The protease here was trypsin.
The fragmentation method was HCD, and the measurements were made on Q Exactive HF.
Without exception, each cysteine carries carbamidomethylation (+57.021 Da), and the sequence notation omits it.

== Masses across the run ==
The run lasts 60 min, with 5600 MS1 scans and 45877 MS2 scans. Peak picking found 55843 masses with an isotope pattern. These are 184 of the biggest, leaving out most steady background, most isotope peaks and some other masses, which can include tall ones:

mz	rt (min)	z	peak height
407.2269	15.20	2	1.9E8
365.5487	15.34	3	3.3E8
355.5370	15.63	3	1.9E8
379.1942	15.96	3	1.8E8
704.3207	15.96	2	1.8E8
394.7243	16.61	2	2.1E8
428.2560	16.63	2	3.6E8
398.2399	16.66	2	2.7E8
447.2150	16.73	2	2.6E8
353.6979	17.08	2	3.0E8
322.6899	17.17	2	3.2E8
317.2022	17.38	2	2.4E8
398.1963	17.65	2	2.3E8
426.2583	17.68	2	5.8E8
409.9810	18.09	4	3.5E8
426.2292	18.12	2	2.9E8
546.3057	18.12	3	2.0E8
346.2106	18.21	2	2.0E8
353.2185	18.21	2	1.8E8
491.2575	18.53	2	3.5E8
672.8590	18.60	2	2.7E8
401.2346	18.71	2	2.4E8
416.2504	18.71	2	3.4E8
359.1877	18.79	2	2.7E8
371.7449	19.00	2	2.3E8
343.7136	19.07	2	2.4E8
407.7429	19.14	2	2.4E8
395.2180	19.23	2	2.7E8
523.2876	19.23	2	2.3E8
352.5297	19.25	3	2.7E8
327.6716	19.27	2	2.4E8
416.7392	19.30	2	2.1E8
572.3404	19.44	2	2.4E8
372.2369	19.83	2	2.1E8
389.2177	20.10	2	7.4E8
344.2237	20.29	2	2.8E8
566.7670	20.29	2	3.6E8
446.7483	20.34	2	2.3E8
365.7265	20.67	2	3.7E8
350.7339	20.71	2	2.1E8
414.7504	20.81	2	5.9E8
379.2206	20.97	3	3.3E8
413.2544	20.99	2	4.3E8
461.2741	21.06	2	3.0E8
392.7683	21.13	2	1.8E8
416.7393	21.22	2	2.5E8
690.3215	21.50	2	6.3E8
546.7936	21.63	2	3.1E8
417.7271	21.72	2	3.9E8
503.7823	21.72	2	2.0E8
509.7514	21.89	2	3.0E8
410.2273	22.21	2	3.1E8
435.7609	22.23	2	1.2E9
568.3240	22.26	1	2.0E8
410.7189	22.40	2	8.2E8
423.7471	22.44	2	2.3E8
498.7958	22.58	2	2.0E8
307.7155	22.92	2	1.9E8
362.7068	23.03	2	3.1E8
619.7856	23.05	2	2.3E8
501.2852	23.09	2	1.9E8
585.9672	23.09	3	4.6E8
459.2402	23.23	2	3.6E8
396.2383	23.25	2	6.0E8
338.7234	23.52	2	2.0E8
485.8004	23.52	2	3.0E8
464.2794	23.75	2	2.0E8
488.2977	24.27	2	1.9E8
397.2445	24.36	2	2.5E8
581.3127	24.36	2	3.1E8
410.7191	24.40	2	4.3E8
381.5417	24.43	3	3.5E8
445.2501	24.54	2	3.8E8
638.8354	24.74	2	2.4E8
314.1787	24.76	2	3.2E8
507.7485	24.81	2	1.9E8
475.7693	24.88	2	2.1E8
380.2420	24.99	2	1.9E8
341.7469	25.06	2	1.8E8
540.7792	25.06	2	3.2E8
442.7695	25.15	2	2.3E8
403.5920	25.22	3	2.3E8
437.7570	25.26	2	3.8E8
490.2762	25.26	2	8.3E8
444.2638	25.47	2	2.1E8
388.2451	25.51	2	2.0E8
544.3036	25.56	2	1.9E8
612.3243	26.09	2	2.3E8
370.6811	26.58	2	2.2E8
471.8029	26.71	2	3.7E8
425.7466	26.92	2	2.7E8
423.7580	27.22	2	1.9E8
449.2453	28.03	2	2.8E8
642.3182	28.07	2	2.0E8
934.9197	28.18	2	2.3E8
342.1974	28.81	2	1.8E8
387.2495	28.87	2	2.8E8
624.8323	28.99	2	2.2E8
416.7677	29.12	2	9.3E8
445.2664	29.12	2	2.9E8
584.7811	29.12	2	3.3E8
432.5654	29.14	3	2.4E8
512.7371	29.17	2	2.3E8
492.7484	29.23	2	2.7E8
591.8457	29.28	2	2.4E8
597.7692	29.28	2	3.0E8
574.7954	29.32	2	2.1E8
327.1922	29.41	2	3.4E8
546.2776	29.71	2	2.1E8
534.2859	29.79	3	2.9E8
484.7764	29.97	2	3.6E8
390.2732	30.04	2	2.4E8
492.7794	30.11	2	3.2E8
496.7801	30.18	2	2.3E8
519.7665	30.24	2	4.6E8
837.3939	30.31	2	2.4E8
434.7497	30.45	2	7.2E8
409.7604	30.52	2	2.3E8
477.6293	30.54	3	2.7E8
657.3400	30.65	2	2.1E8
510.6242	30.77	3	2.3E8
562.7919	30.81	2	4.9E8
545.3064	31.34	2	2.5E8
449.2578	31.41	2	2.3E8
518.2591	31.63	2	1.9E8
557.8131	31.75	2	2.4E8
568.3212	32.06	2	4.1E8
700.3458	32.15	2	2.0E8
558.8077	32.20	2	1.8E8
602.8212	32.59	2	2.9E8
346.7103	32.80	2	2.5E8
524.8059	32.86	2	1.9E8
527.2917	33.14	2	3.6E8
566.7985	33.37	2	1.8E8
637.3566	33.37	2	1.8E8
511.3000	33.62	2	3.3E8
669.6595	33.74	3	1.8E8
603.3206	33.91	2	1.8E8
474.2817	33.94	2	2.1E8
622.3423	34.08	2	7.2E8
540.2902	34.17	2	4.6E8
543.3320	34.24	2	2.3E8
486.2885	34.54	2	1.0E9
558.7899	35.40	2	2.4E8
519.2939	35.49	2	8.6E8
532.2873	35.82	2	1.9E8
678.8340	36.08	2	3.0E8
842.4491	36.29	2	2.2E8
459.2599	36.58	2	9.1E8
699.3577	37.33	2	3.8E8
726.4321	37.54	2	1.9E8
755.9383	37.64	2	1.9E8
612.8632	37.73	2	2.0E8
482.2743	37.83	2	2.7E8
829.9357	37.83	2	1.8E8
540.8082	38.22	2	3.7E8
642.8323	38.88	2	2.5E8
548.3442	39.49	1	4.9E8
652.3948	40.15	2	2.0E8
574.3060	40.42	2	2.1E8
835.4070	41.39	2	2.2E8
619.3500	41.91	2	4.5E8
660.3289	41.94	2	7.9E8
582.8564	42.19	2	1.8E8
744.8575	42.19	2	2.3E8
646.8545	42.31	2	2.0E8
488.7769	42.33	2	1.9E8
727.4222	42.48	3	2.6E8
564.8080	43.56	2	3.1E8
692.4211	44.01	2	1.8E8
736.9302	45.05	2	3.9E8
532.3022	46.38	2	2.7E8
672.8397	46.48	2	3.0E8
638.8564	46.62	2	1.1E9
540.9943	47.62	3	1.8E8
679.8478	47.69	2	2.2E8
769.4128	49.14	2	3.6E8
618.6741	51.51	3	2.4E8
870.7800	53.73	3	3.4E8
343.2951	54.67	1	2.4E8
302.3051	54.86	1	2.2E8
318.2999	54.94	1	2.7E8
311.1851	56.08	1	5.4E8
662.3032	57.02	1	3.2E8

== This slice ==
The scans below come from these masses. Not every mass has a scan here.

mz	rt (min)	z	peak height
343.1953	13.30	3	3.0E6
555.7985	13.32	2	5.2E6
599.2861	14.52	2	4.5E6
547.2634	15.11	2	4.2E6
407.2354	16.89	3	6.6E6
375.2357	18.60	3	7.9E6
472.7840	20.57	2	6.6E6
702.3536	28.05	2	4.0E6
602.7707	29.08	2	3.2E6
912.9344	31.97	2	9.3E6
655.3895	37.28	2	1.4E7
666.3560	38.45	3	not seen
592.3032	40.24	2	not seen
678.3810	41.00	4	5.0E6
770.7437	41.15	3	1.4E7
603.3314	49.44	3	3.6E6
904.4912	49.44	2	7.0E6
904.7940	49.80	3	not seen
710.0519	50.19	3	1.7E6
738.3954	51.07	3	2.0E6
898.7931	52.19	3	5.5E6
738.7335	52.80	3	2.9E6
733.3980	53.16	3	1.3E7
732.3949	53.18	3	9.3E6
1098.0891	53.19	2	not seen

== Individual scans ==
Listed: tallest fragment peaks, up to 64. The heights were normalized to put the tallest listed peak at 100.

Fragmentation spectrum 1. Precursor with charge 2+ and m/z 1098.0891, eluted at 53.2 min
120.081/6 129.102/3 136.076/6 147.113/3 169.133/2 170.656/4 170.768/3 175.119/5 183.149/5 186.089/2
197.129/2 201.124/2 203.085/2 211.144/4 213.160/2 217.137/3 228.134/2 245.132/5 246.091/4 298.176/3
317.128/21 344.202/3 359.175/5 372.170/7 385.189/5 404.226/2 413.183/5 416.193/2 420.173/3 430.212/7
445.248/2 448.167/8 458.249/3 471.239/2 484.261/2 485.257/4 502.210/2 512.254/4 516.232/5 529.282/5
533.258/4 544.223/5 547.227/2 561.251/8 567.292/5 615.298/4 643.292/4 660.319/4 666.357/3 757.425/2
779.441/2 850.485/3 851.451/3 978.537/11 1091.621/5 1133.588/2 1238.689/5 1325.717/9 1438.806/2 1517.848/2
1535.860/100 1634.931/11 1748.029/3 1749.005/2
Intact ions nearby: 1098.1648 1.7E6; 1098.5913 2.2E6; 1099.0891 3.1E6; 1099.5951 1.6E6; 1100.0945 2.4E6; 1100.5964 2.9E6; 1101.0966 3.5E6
Annotation: 120.081 immonium F, 136.076 immonium Y, 169.133 int(VP-CO), 175.119 y1+, 183.149 int(PI-CO), 186.089 int(AN), 197.129 int(VP), 201.124 int(IS), 203.085 b2+, 211.144 int(PI), 213.160 int(LV), 217.137 int(ML-CO), 245.132 int(ML), 246.091 int(NM), 298.176 int(PIS), 317.128 b3+, 344.202 int(MLV), 359.175 int(NML), 404.226 y4+, 420.173 a4+, 430.212 int(ANML), 448.167 b4+, 533.258 a5+, 544.223 b5-NH3+, 561.251 b5+, 567.292 y5+, 643.292 b6-NH3+, 660.319 b6+, 666.357 y6+, 779.441 y7+, 850.485 y8+, 978.537 y10+, 1091.621 y11+, 1238.689 y12+, 1325.717 y13+, 1438.806 y14+, 1517.848 y15-H2O+, 1535.860 y15+, 1634.931 y16+
Assignment: MANMLVPISFIGAAIVYGATR
Confidence: secure, 99%

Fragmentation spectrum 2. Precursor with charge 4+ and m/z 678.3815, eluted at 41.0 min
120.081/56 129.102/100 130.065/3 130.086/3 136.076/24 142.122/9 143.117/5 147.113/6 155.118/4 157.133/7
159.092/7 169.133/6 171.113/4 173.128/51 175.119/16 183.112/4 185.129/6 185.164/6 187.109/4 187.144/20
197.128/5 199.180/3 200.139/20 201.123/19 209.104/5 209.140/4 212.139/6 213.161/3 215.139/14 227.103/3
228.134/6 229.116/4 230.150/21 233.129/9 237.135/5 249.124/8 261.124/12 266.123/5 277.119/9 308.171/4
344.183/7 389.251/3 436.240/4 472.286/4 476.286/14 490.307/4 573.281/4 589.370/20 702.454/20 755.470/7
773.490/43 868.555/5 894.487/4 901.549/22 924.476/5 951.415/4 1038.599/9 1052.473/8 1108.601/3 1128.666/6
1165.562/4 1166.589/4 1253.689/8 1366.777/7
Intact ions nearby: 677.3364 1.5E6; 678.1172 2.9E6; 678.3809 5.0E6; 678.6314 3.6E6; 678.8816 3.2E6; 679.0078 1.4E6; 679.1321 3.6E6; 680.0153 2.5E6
Annotation: 120.081 immonium F, 175.119 y1+, 187.144 a2+, 197.128 b2-H2O+, 215.139 b2+, 308.171 int(AHV), 389.251 y3+, 472.286 b4-H2O+, 476.286 y4+, 490.307 b4+, 589.370 y5+, 702.454 y6+, 755.470 y7-H2O+, 773.490 y7+, 901.549 y8+, 924.476 b8+, 1038.599 y9+, 1108.601 b10+, 1253.689 y11+, 1366.777 y12+
Assignment: ITKFESAFLAHVLSQHQALLSTIR
Confidence: secure, 99%

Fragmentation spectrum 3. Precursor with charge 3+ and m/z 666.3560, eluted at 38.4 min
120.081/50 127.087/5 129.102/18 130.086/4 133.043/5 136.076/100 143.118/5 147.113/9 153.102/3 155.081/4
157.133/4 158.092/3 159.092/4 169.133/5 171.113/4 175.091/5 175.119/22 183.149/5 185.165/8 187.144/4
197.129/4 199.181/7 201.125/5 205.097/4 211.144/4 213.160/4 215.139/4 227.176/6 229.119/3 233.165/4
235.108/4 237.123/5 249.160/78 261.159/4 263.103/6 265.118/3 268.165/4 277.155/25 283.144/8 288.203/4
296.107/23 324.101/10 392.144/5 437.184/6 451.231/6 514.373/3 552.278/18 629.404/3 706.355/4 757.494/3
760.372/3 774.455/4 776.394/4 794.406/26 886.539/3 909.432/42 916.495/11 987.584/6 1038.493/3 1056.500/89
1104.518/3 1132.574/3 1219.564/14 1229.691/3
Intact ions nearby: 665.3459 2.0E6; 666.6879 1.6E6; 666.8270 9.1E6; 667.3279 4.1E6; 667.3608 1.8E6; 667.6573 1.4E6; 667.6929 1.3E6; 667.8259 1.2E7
Annotation: 120.081 immonium F, 133.043 a1+, 136.076 immonium Y, 158.092 y1-NH3+, 175.119 y1+, 288.203 y2+, 296.107 a2+, 324.101 b2+, 437.184 b3+, 514.373 y4+, 629.404 y5+, 757.494 y6+, 886.539 y7+, 987.584 y8+, 1229.691 y10+
Assignment: CYLLFANQTEKDILLR
Confidence: secure, 99%
Another precursor seems to contribute: LYFDELTFER (2+), giving 277.155 b2+, 451.231 y3+, 552.278 y4+, 794.406 y6+, 909.432 y7+, 1056.500 y8+, 1219.564 y9+

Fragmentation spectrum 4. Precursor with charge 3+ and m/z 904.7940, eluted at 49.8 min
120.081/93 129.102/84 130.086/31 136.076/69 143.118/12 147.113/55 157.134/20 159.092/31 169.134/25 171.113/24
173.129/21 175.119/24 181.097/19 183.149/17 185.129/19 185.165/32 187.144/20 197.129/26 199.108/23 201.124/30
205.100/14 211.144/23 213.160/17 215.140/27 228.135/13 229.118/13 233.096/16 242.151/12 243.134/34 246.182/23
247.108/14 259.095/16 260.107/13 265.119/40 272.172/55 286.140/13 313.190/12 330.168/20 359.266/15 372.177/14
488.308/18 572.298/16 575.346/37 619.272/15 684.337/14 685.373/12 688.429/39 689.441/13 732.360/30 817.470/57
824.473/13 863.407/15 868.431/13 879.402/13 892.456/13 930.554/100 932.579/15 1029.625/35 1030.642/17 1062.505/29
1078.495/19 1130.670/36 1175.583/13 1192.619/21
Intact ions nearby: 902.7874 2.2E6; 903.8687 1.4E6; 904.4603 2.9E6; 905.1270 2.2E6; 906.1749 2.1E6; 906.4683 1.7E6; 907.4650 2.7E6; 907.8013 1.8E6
Annotation: 129.102 y1-H2O+, 130.086 y1-NH3+, 147.113 y1+, 181.097 b3++, 205.100 a2+, 233.096 b2+, 246.182 y2+, 313.190 int(QAI), 330.168 int(ELS), 359.266 y3+, 372.177 int(EEI), 488.308 y4+, 575.346 y5+, 619.272 b5+, 688.429 y6+, 732.360 b6+, 817.470 y7+, 863.407 b7+, 930.554 y8+, 1029.625 y9+, 1062.505 b9+, 1130.670 y10+, 1175.583 b10+
Assignment: MTKEEIMQAIEEM[Oxidation]TVLELSELVK at M+2
Confidence: probable, 90%
Alternatives: MTKEEIM[Oxidation]QAIEEMTVLELSELVK at M+2, outside chance, 10%

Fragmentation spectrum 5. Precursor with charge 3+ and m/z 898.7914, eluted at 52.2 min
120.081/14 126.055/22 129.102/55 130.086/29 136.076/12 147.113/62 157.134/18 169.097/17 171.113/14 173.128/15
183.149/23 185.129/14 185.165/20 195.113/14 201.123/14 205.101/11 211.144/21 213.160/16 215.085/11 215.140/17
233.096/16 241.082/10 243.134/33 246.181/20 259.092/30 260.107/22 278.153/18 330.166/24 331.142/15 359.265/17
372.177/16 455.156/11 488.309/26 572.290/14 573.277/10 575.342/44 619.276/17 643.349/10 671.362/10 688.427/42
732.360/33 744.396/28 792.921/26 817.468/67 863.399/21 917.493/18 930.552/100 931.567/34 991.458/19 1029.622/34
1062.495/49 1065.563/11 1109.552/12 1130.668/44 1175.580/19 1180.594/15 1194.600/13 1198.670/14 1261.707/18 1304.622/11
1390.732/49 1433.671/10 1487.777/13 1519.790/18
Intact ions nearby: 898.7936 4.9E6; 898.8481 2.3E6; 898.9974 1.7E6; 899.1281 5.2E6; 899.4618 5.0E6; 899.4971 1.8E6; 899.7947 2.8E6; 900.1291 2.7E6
Annotation: 129.102 y1-H2O+, 130.086 y1-NH3+, 147.113 y1+, 157.134 int(AI-CO), 173.128 int(TV-CO), 185.129 int(AI), 185.165 int(VL-CO), 201.123 int(TV), 205.101 a2+, 213.160 int(VL), 215.085 b2-H2O+, 215.140 int(EI-CO), 233.096 b2+, 241.082 int(EE-H2O), 243.134 int(EI), 246.181 y2+, 259.092 int(EE), 260.107 int(MQ), 330.166 int(ELS), 331.142 int(MQA), 359.265 y3+, 372.177 int(EEI), 488.309 y4+, 575.342 y5+, 619.276 b5+, 688.427 y6+, 732.360 b6+, 817.468 y7+, 863.399 b7+, 930.552 y8+, 991.458 b8+, 1029.622 y9+, 1062.495 b9+, 1130.668 y10+, 1175.580 b10+, 1261.707 y11+, 1304.622 b11+, 1433.671 b12+, 1519.790 y13+
Assignment: MTKEEIMQAIEEMTVLELSELVK
Confidence: secure, 99%

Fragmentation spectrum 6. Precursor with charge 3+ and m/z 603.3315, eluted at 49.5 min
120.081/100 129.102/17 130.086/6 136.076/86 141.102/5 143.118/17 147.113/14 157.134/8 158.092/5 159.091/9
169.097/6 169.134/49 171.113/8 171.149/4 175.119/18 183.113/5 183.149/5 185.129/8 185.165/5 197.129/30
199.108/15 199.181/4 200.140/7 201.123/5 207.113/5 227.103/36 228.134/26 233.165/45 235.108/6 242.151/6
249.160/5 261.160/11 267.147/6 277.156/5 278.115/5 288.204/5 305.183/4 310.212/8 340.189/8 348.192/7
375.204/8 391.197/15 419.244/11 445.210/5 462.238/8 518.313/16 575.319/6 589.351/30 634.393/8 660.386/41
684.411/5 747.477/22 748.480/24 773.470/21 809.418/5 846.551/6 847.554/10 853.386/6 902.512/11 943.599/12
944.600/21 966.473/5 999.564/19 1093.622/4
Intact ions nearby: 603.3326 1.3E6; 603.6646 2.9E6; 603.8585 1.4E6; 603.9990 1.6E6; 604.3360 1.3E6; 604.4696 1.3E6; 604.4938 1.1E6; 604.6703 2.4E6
Annotation: 136.076 immonium Y, 158.092 y1-NH3+, 175.119 y1+, 200.140 a2+, 228.134 b2+, 242.151 int(AAV), 288.204 y2+, 340.189 int(PEI), 348.192 int(YLA), 391.197 b3+, 419.244 y3+, 462.238 int(NYLA), 518.313 y4+, 575.319 b5+, 589.351 y5+, 660.386 y6+, 773.470 y7+, 809.418 b7+, 902.512 y8+, 999.564 y9+
Assignment: INYLAYAPEIAAVMLR
Confidence: secure, 99%

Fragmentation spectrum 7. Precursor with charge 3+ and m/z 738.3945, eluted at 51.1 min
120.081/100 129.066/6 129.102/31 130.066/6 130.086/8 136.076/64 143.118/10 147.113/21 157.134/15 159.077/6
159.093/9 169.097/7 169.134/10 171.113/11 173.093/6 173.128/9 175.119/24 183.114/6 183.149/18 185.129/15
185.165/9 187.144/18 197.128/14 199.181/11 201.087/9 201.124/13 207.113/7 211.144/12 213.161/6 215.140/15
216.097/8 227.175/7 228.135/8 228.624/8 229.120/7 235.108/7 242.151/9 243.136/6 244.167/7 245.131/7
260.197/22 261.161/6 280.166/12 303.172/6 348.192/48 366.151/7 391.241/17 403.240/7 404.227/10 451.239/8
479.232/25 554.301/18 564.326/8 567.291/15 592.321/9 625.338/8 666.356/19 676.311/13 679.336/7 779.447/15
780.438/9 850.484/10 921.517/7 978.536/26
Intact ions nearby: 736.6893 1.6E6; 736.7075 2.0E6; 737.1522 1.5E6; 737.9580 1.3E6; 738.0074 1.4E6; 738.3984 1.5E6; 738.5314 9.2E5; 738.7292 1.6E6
Annotation: 120.081 immonium F, 136.076 immonium Y, 175.119 y1+, 242.151 int(IGA), 348.192 int(ISF), 404.227 y4+, 567.291 y5+, 666.356 y6+, 676.311 b6+, 779.447 y7+, 850.484 y8+, 921.517 y9+, 978.536 y10+
Assignment: MANM[Oxidation]LVPISFIGAAIVYGATR at M+2
Confidence: favoured, 65%
Alternatives: M[Oxidation]ANMLVPISFIGAAIVYGATR at M+2, outside chance, 25%

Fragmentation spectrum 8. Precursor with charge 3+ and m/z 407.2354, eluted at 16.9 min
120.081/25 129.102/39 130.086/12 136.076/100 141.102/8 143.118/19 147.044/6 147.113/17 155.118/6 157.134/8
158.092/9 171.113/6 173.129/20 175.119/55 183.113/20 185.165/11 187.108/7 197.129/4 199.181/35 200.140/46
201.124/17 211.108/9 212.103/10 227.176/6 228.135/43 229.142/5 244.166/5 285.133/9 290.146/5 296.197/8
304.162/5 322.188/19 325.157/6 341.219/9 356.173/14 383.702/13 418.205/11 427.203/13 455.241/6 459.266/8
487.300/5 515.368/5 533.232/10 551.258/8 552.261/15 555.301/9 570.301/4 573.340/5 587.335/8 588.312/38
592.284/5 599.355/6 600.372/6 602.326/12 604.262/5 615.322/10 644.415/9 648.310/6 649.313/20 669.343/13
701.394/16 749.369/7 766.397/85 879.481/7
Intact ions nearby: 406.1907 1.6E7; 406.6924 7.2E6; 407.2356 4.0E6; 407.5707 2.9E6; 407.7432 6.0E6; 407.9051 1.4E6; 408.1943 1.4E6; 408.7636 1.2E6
Annotation: 158.092 y1-NH3+, 175.119 y1+, 200.140 a2+, 211.108 b2-NH3+, 228.135 b2+, 290.146 y2+, 341.219 b3+, 383.702 y6++, 427.203 y3+, 555.301 y4+, 592.284 int(PNKHD), 669.343 y5+, 749.369 y6-NH3+, 766.397 y6+, 879.481 y7+
Assignment: INLIPNKHDR
Confidence: secure, 99%

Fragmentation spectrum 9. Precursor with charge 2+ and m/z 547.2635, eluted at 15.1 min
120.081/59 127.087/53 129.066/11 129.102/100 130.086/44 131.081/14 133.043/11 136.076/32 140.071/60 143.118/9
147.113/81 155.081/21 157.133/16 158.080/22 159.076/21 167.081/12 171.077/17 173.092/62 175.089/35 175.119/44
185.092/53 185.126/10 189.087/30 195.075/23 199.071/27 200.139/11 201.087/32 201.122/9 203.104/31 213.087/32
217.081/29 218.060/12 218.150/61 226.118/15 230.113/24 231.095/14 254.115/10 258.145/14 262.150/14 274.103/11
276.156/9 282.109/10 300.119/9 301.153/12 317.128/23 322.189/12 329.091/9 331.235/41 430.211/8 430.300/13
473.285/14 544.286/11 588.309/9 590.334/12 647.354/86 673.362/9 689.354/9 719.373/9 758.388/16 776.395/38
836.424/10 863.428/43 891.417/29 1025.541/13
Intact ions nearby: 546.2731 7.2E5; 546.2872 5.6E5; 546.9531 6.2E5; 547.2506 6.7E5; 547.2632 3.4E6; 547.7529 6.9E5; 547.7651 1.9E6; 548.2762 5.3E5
Annotation: 129.102 y1-H2O+, 130.086 y1-NH3+, 133.043 immonium C(cam), 147.113 y1+, 200.139 y2-H2O+, 201.122 y2-NH3+, 203.104 a2+, 213.087 b2-H2O+, 218.150 y2+, 231.095 b2+, 274.103 int(SEG), 300.119 b3-H2O+, 317.128 int(GCV), 331.235 y3+, 430.211 int(GCVL), 430.300 y4+, 590.334 y5+, 647.354 y6+, 758.388 y7-H2O+, 776.395 y7+, 863.428 y8+
Assignment: ETSEGCVLAK
Confidence: secure, 99%

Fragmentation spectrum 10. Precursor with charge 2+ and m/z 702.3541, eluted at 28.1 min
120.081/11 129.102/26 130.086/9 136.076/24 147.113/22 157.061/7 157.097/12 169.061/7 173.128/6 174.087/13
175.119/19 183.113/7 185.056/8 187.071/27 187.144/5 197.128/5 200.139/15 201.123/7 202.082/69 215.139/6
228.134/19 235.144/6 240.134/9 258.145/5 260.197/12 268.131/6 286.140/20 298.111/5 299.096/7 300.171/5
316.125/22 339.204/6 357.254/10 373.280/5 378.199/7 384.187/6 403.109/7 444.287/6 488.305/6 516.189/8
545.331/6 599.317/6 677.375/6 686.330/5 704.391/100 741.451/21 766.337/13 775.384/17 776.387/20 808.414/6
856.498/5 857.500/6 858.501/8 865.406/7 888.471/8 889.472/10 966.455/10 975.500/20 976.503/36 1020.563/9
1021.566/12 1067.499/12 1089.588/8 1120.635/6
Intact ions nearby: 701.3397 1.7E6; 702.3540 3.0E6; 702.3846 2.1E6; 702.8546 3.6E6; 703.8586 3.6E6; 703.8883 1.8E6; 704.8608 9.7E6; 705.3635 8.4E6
Annotation: 129.102 y1-H2O+, 130.086 y1-NH3+, 147.113 y1+, 174.087 a2+, 185.056 b2-NH3+, 202.082 b2+, 240.134 int(SIG-H2O), 258.145 int(SIG), 260.197 y2+, 286.140 int(IGD), 298.111 b3-H2O+, 299.096 b3-NH3+, 316.125 b3+, 373.280 y3+, 403.109 int(GDDD), 488.305 y4+, 775.384 y7+, 888.471 y8+, 975.500 y9+
Assignment: NSNISIGDDDIIK
Confidence: secure, 99%

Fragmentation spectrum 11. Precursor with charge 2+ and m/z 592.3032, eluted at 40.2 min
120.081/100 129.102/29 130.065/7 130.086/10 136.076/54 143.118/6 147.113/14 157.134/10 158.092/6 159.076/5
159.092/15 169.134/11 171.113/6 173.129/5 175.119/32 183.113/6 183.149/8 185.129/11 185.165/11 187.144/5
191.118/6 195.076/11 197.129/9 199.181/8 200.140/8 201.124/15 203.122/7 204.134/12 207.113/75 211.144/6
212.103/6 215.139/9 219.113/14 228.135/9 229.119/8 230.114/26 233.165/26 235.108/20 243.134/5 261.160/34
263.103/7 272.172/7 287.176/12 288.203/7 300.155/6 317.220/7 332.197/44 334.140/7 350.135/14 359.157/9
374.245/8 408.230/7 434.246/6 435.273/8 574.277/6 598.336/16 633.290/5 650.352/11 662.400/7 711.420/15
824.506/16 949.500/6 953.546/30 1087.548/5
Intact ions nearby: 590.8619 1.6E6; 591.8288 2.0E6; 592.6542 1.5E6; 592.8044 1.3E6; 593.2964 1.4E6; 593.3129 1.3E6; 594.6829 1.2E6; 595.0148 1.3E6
Annotation: 120.081 immonium F, 129.102 y1-H2O+, 130.086 y1-NH3+, 147.113 y1+, 204.134 y2+, 207.113 a2+, 235.108 b2+, 300.155 int(DAI), 317.220 y3+, 334.140 int(FDA), 350.135 b3+, 650.352 y6+, 949.500 y9+
Assignment: SFDAIADFIGK
Confidence: secure, 99%

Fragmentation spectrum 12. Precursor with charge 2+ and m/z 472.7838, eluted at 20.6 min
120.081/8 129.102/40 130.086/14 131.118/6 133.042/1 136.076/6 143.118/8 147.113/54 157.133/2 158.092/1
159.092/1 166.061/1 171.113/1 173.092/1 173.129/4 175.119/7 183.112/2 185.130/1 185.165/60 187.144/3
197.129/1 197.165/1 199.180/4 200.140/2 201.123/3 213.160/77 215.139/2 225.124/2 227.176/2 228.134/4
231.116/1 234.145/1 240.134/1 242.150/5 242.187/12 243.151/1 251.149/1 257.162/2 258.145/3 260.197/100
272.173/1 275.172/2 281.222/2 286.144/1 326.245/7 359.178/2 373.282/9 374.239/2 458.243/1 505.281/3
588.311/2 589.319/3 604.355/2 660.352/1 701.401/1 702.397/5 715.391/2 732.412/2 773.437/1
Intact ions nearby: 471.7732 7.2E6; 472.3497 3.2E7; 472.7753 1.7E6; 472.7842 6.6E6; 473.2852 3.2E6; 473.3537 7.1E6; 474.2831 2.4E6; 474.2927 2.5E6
Annotation: 129.102 y1-H2O+, 130.086 y1-NH3+, 147.113 y1+, 185.165 a2+, 200.140 int(VQ-CO), 213.160 b2+, 228.134 int(VQ), 231.116 int(VM), 359.178 int(QVM), 374.239 y3+, 458.243 int(VQVM), 505.281 y4+, 604.355 y5+, 715.391 y6-NH3+, 732.412 y6+
Assignment: IVQVMQVK
Confidence: uncertain, 60%
Alternatives: IVQVMVQK, outside chance, 10%

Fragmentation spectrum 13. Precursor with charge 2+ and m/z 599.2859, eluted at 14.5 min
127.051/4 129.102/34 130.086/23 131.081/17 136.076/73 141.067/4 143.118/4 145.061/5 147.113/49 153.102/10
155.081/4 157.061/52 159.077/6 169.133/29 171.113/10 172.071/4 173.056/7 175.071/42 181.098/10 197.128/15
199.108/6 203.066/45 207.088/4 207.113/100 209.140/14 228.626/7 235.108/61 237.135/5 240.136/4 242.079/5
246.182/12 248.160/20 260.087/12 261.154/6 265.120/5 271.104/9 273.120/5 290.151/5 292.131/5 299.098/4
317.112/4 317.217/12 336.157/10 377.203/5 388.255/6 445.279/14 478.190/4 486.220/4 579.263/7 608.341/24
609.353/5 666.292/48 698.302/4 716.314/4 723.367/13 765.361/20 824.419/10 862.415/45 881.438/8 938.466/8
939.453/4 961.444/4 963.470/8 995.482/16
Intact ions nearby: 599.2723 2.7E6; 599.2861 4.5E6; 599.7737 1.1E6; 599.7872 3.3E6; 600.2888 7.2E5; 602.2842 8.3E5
Annotation: 129.102 y1-H2O+, 130.086 y1-NH3+, 136.076 immonium Y, 147.113 y1+, 157.061 int(SS-H2O), 169.133 int(PV-CO), 171.113 int(TP-CO), 175.071 int(SS), 181.098 int(TP-H2O), 197.128 int(PV), 199.108 int(TP), 203.066 int(SD), 207.113 a2+, 235.108 b2+, 248.160 y2+, 265.120 int(YT), 336.157 b3+, 377.203 y3+, 486.220 int(PVSSD), 579.263 y5+, 666.292 y6+, 765.361 y7+, 862.415 y8+, 963.470 y9+
Assignment: AYTPVSSDETK
Confidence: secure, 99%

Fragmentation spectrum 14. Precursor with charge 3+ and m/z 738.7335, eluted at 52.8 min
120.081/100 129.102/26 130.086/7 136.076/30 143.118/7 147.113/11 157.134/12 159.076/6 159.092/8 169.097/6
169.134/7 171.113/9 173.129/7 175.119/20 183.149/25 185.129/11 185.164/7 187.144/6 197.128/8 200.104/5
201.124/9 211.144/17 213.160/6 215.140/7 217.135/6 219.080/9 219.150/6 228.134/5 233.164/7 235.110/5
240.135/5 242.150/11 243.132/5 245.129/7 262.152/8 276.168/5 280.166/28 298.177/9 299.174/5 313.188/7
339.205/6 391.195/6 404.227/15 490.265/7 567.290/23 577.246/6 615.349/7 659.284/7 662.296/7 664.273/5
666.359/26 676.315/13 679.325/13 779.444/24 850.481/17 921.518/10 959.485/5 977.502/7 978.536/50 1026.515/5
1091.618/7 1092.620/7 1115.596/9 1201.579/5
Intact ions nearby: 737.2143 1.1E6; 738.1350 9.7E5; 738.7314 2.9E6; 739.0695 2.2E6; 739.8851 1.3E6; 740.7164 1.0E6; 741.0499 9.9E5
Annotation: 120.081 immonium F, 136.076 immonium Y, 143.118 int(IG-CO), 157.134 int(AI-CO), 169.134 int(VP-CO), 171.113 int(IG), 173.129 int(IS-CO), 175.119 y1+, 183.149 int(PI-CO), 185.129 int(AI), 185.164 int(LV-CO), 197.128 int(VP), 200.104 int(GAA), 201.124 int(IS), 211.144 int(PI), 213.160 int(LV), 219.080 b2+, 235.110 int(SF), 242.150 int(IGA), 276.168 y2+, 280.166 int(PIS-H2O), 298.177 int(PIS), 313.188 int(IGAA), 404.227 y4+, 567.290 y5+, 577.246 b5+, 615.349 int(PISFIG), 659.284 b6-NH3+, 666.359 y6+, 676.315 b6+, 779.444 y7+, 850.481 y8+, 921.518 y9+, 978.536 y10+, 1091.618 y11+, 1092.620 y11+ isotope
Assignment: M[Oxidation]ANMLVPISFIGAAIVYGATR at M+3
Confidence: probable, 85%
Alternatives: MANM[Oxidation]LVPISFIGAAIVYGATR at M+3, outside chance, 15%

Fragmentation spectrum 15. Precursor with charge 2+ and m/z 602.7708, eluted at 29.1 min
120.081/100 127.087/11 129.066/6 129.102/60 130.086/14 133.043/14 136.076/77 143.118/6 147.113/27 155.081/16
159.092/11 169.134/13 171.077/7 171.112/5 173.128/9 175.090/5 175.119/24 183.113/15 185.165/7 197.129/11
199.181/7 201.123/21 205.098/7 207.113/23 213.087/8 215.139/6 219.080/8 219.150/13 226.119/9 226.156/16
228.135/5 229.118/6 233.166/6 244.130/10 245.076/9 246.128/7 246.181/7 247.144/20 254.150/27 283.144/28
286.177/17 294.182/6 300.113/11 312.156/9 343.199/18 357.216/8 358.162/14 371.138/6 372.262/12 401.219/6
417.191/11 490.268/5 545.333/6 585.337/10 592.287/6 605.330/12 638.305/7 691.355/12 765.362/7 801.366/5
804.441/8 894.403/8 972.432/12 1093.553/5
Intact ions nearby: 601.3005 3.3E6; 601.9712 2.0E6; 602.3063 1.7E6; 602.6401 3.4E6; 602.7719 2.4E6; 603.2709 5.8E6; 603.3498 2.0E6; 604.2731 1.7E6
Annotation: 120.081 immonium F, 129.102 y1-H2O+, 130.086 y1-NH3+, 133.043 immonium C(cam), 136.076 immonium Y, 147.113 y1+, 246.128 y4-NH3++, 283.144 a2+, 294.182 y2+, 312.156 int(PDV), 490.268 y4-H2O+, 605.330 y5+, 765.362 y6+, 894.403 y7+
Assignment: FYECPDVFK
Confidence: secure, 99%

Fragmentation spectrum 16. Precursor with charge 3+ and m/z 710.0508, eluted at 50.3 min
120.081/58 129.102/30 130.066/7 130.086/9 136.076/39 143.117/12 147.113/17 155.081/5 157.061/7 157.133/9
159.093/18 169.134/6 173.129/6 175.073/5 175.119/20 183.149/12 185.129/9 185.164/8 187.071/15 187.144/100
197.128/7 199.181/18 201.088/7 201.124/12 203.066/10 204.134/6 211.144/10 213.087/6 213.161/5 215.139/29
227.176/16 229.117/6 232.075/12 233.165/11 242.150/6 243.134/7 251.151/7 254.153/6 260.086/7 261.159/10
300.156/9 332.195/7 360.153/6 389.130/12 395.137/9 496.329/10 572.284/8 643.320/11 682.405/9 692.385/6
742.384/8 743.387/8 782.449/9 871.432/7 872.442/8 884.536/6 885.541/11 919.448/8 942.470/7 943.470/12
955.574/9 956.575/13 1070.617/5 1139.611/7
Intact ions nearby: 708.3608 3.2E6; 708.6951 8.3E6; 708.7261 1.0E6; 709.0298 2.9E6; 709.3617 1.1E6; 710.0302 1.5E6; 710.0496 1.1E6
Annotation: 120.081 immonium F, 129.102 y1-H2O+, 130.086 y1-NH3+, 147.113 y1+, 204.134 y2+, 332.195 y4+, 389.130 b4+, 782.449 y8+, 1139.611 y11+
Assignment: SEGDIILFIDEIHTLVGAGK at M+1
Confidence: probable, 85%

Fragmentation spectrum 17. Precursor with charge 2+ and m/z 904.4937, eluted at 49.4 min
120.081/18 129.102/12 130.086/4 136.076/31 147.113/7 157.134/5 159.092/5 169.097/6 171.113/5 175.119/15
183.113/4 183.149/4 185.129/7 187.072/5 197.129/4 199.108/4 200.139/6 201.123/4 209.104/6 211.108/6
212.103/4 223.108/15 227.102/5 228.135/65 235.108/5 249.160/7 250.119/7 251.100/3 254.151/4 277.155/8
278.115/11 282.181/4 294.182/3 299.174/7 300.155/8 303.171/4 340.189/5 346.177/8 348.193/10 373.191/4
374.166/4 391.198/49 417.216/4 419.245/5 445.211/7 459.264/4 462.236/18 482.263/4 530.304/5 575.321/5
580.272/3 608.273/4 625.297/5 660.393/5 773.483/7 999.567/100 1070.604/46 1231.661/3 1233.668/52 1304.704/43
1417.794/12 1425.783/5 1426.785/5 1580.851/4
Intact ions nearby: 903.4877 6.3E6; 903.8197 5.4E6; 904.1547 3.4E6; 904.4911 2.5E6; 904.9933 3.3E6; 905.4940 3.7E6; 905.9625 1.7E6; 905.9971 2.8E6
Same neutral mass as scan 6, at another charge and at about the same time. Recurring here: that scan's b2+, b3+, b5+, y1+, y3+, y6+ and y9+.
Annotation: 136.076 immonium Y, 157.134 int(LA-CO), 169.097 int(AP), 171.113 int(AV), 175.119 y1+, 185.129 int(LA), 199.108 int(PE-CO), 200.139 a2+, 211.108 b2-NH3+, 227.102 int(PE), 228.135 b2+, 235.108 int(AY), 249.160 int(YL-CO), 250.119 int(NY-CO), 277.155 int(YL), 278.115 int(NY), 340.189 int(PEI), 348.193 int(YLA), 373.191 b3-H2O+, 391.198 b3+, 419.245 y3+, 462.236 int(NYLA), 482.263 int(PEIAA), 575.321 b5+, 660.393 y6+, 999.567 y9+, 1070.604 y10+, 1233.668 y11+, 1304.704 y12+, 1417.794 y13+, 1580.851 y14+
Assignment: INYLAYAPEIAAVMLR
Confidence: secure, 99%

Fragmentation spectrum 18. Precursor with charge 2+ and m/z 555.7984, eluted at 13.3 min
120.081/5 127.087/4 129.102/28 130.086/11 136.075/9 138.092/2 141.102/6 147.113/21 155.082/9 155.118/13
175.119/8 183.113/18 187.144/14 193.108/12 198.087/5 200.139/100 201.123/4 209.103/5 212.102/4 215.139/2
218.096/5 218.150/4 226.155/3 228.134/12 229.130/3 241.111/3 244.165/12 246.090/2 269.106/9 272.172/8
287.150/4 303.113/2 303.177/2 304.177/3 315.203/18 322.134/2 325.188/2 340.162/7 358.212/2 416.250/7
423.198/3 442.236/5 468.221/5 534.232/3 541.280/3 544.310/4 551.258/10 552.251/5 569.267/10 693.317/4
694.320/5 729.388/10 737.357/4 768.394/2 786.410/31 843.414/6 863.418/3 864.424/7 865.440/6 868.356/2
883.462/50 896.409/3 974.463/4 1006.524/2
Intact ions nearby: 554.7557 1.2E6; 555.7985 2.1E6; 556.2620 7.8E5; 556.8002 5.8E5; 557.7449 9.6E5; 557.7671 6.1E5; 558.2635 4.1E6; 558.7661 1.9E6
Annotation: 127.087 int(PG-CO), 129.102 y1-H2O+, 130.086 y1-NH3+, 147.113 y1+, 155.082 int(PG), 200.139 a2+, 201.123 y2-NH3+, 212.102 int(PGG), 218.150 y2+, 228.134 b2+, 315.203 y3+, 325.188 b3+, 340.162 int(PGGQ), 416.250 y4+, 442.236 y9++, 468.221 int(PGGQQ), 544.310 y5+, 569.267 int(PGGQQT), 729.388 y7+, 768.394 y8-H2O+, 786.410 y8+, 883.462 y9+
Assignment: NLPGGQQTPAK
Confidence: secure, 99%

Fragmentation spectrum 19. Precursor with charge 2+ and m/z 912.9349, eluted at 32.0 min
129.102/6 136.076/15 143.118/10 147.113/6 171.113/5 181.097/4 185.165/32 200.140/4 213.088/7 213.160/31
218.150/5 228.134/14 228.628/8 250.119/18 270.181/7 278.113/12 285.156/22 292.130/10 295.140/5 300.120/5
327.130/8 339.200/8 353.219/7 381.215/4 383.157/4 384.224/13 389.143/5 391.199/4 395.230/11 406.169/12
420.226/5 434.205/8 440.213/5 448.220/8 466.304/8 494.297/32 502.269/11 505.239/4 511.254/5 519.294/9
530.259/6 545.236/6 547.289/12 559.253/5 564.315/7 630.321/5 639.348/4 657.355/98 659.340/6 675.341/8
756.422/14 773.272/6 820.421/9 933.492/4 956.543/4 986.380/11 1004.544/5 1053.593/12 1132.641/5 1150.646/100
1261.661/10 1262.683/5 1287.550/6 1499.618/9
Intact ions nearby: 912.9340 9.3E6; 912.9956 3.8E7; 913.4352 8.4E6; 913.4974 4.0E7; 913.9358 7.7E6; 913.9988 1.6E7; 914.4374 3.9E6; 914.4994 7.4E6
Annotation: 136.076 immonium Y, 185.165 a2+, 213.160 b2+, 773.272 y5+, 986.380 y7+, 1287.550 y10+, 1499.618 y12+
Assignment: VILPDSTINVDYCCR
Confidence: probable, 90%

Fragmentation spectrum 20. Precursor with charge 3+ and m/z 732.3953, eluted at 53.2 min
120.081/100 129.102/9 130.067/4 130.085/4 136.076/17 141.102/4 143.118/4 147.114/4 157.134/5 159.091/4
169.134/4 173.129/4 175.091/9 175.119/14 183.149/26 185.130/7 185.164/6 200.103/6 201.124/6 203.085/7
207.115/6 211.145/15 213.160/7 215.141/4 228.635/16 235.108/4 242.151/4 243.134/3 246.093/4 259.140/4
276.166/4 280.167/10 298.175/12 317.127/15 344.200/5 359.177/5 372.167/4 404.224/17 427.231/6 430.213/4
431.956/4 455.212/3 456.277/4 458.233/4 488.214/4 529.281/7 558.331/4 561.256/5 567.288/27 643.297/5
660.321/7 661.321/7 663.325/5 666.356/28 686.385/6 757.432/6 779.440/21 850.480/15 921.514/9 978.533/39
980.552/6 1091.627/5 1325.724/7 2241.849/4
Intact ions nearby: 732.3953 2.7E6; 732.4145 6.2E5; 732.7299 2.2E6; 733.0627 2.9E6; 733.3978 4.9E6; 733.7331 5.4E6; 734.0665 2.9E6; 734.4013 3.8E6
The same neutral mass as scan 1, in a different charge state and at about the same time. The peaks in common include that scan's y4+, y5+, y6+, y7+, y8+, y10+, y11+ and y13+.
Annotation: 120.081 immonium F, 136.076 immonium Y, 157.134 int(AI-CO), 173.129 int(IS-CO), 175.091 a2+, 175.119 y1+, 183.149 int(PI-CO), 185.130 int(AI), 185.164 int(LV-CO), 200.103 int(GAA), 201.124 int(IS), 203.085 b2+, 207.115 int(SF-CO), 211.145 int(PI), 213.160 int(LV), 235.108 int(SF), 242.151 int(IGA), 246.093 int(NM), 259.140 y2-NH3+, 276.166 y2+, 280.167 int(PIS-H2O), 298.175 int(PIS), 317.127 b3+, 344.200 int(MLV), 359.177 int(NML), 404.224 y4+, 430.213 int(ANML), 558.331 int(PISFI), 561.256 b5+, 567.288 y5+, 643.297 b6-NH3+, 660.321 b6+, 666.356 y6+, 779.440 y7+, 850.480 y8+, 921.514 y9+, 978.533 y10+, 1091.627 y11+, 1325.724 y13+
Assignment: MANMLVPISFIGAAIVYGATR
Confidence: secure, 98%

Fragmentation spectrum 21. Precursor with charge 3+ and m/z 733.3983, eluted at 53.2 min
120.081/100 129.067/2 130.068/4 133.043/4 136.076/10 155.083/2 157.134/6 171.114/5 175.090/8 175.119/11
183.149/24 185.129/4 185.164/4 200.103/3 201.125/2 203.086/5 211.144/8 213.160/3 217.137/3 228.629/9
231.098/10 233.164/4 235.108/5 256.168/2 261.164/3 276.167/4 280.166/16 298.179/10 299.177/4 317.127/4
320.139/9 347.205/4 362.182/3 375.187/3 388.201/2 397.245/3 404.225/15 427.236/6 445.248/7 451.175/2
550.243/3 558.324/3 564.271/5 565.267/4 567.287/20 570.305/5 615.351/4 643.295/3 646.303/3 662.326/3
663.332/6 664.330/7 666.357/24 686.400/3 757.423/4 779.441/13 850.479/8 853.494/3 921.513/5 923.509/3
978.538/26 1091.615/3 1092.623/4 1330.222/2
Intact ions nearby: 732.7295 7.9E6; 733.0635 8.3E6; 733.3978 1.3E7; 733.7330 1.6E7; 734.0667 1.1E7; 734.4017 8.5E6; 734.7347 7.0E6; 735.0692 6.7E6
Annotation: 120.081 immonium F, 129.067 int(GA), 136.076 immonium Y, 157.134 int(AI-CO), 171.114 int(IG), 175.090 a2+, 175.119 y1+, 183.149 int(PI-CO), 185.129 int(AI), 185.164 int(LV-CO), 200.103 int(GAA), 201.125 int(IS), 203.086 b2+, 211.144 int(PI), 213.160 int(LV), 235.108 int(SF), 256.168 int(AAI), 276.167 y2+, 280.166 int(PIS-H2O), 298.179 int(PIS), 317.127 b3+, 347.205 y3+, 397.245 int(VPIS), 404.225 y4+, 445.248 int(PISF), 567.287 y5+, 615.351 int(PISFIG), 643.295 b6-NH3+, 666.357 y6+, 779.441 y7+, 850.479 y8+, 921.513 y9+, 978.538 y10+, 1091.615 y11+, 1092.623 y11+ isotope
Assignment: MANMLVPISFIGAAIVYGATR at M+3
Confidence: secure, 99%

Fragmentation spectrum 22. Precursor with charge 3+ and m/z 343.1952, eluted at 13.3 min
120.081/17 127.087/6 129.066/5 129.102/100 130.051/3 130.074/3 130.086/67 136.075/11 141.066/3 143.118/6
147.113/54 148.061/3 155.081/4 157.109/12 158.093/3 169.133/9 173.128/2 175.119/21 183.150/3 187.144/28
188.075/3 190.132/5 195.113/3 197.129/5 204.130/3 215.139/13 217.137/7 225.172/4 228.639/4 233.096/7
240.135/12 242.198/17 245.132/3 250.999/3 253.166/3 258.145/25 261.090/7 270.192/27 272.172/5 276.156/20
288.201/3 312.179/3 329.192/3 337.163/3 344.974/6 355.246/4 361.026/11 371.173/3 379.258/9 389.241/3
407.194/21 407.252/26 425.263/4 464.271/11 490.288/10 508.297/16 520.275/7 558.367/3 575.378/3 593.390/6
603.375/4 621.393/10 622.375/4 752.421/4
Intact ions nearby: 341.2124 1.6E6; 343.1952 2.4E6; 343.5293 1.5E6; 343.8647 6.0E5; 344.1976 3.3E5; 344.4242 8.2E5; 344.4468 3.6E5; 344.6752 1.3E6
Annotation: 127.087 b2-NH3++, 129.102 y1-H2O+, 130.086 y1-NH3+, 147.113 y1+, 187.144 int(TI-CO), 197.129 int(TI-H2O), 204.130 b3++, 215.139 int(TI), 217.137 int(IM-CO), 233.096 int(ME-CO), 242.198 a2+, 245.132 int(IM), 253.166 b2-NH3+, 258.145 y2-H2O+, 261.090 int(ME), 270.192 b2+, 276.156 y2+, 379.258 a3+, 389.241 b3-H2O+, 407.194 y3+, 407.252 b3+, 490.288 b4-H2O+, 508.297 b4+, 520.275 y4+, 593.390 a5+, 603.375 b5-H2O+, 621.393 b5+, 752.421 b6+
Assignment: RLHTIMEK
Confidence: secure, 99%

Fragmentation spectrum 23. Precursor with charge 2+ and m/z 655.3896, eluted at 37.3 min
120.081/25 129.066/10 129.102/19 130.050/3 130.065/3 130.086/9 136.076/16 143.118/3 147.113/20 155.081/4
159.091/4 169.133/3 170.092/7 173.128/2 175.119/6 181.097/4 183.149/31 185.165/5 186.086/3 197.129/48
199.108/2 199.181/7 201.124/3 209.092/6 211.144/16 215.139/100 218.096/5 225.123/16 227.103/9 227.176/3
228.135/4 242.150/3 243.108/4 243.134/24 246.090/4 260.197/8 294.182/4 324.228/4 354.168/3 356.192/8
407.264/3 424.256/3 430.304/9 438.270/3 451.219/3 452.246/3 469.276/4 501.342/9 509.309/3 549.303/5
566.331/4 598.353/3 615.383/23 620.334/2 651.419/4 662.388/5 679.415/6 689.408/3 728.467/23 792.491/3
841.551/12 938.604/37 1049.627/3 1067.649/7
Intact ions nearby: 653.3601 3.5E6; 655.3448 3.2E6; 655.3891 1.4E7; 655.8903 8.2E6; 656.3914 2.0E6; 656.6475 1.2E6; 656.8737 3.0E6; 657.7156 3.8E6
Annotation: 129.066 int(AG), 129.102 y1-H2O+, 130.086 y1-NH3+, 147.113 y1+, 183.149 int(PL-CO), 186.086 int(NA), 199.108 int(EP-CO), 199.181 int(LL-CO), 209.092 int(EP-H2O), 211.144 int(PL), 215.139 a2+, 225.123 b2-H2O+, 227.103 int(EP), 227.176 int(LL), 228.135 int(LN), 242.150 int(AGL), 243.108 int(NAG), 243.134 b2+, 260.197 y2+, 324.228 int(PLL), 354.168 b3-H2O+, 356.192 int(LNAG), 430.304 y4+, 438.270 int(PLLN), 451.219 b4-H2O+, 501.342 y5+, 509.309 int(PLLNA), 566.331 int(PLLNAG), 598.353 y6-NH3+, 615.383 y6+, 728.467 y7+, 841.551 y8+, 938.604 y9+, 1049.627 y10-H2O+, 1067.649 y10+
Assignment: EIEPLLNAGLIK
Confidence: secure, 99%

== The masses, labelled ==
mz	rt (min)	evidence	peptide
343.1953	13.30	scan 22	RLHTIMEK
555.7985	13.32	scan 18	NLPGGQQTPAK
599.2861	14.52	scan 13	AYTPVSSDETK
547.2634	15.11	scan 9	ETSEGCVLAK
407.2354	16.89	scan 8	INLIPNKHDR
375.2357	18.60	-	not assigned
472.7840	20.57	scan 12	IVQVMQVK (uncertain)
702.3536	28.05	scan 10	NSNISIGDDDIIK
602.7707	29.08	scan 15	FYECPDVFK
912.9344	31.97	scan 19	VILPDSTINVDYCCR
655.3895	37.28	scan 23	EIEPLLNAGLIK
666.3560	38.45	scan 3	CYLLFANQTEKDILLR
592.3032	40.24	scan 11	SFDAIADFIGK
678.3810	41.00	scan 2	ITKFESAFLAHVLSQHQALLSTIR
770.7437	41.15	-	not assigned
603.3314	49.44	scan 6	INYLAYAPEIAAVMLR
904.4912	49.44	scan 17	INYLAYAPEIAAVMLR
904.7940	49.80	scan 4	MTKEEIMQAIEEM[Oxidation]TVLELSELVK at M+2 (site uncertain)
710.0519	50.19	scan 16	SEGDIILFIDEIHTLVGAGK at M+1
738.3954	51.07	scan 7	MANM[Oxidation]LVPISFIGAAIVYGATR at M+2 (site uncertain)
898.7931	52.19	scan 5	MTKEEIMQAIEEMTVLELSELVK
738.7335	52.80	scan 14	M[Oxidation]ANMLVPISFIGAAIVYGATR at M+3 (site uncertain)
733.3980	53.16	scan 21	MANMLVPISFIGAAIVYGATR at M+3
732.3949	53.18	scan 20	MANMLVPISFIGAAIVYGATR
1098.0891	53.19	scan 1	MANMLVPISFIGAAIVYGATR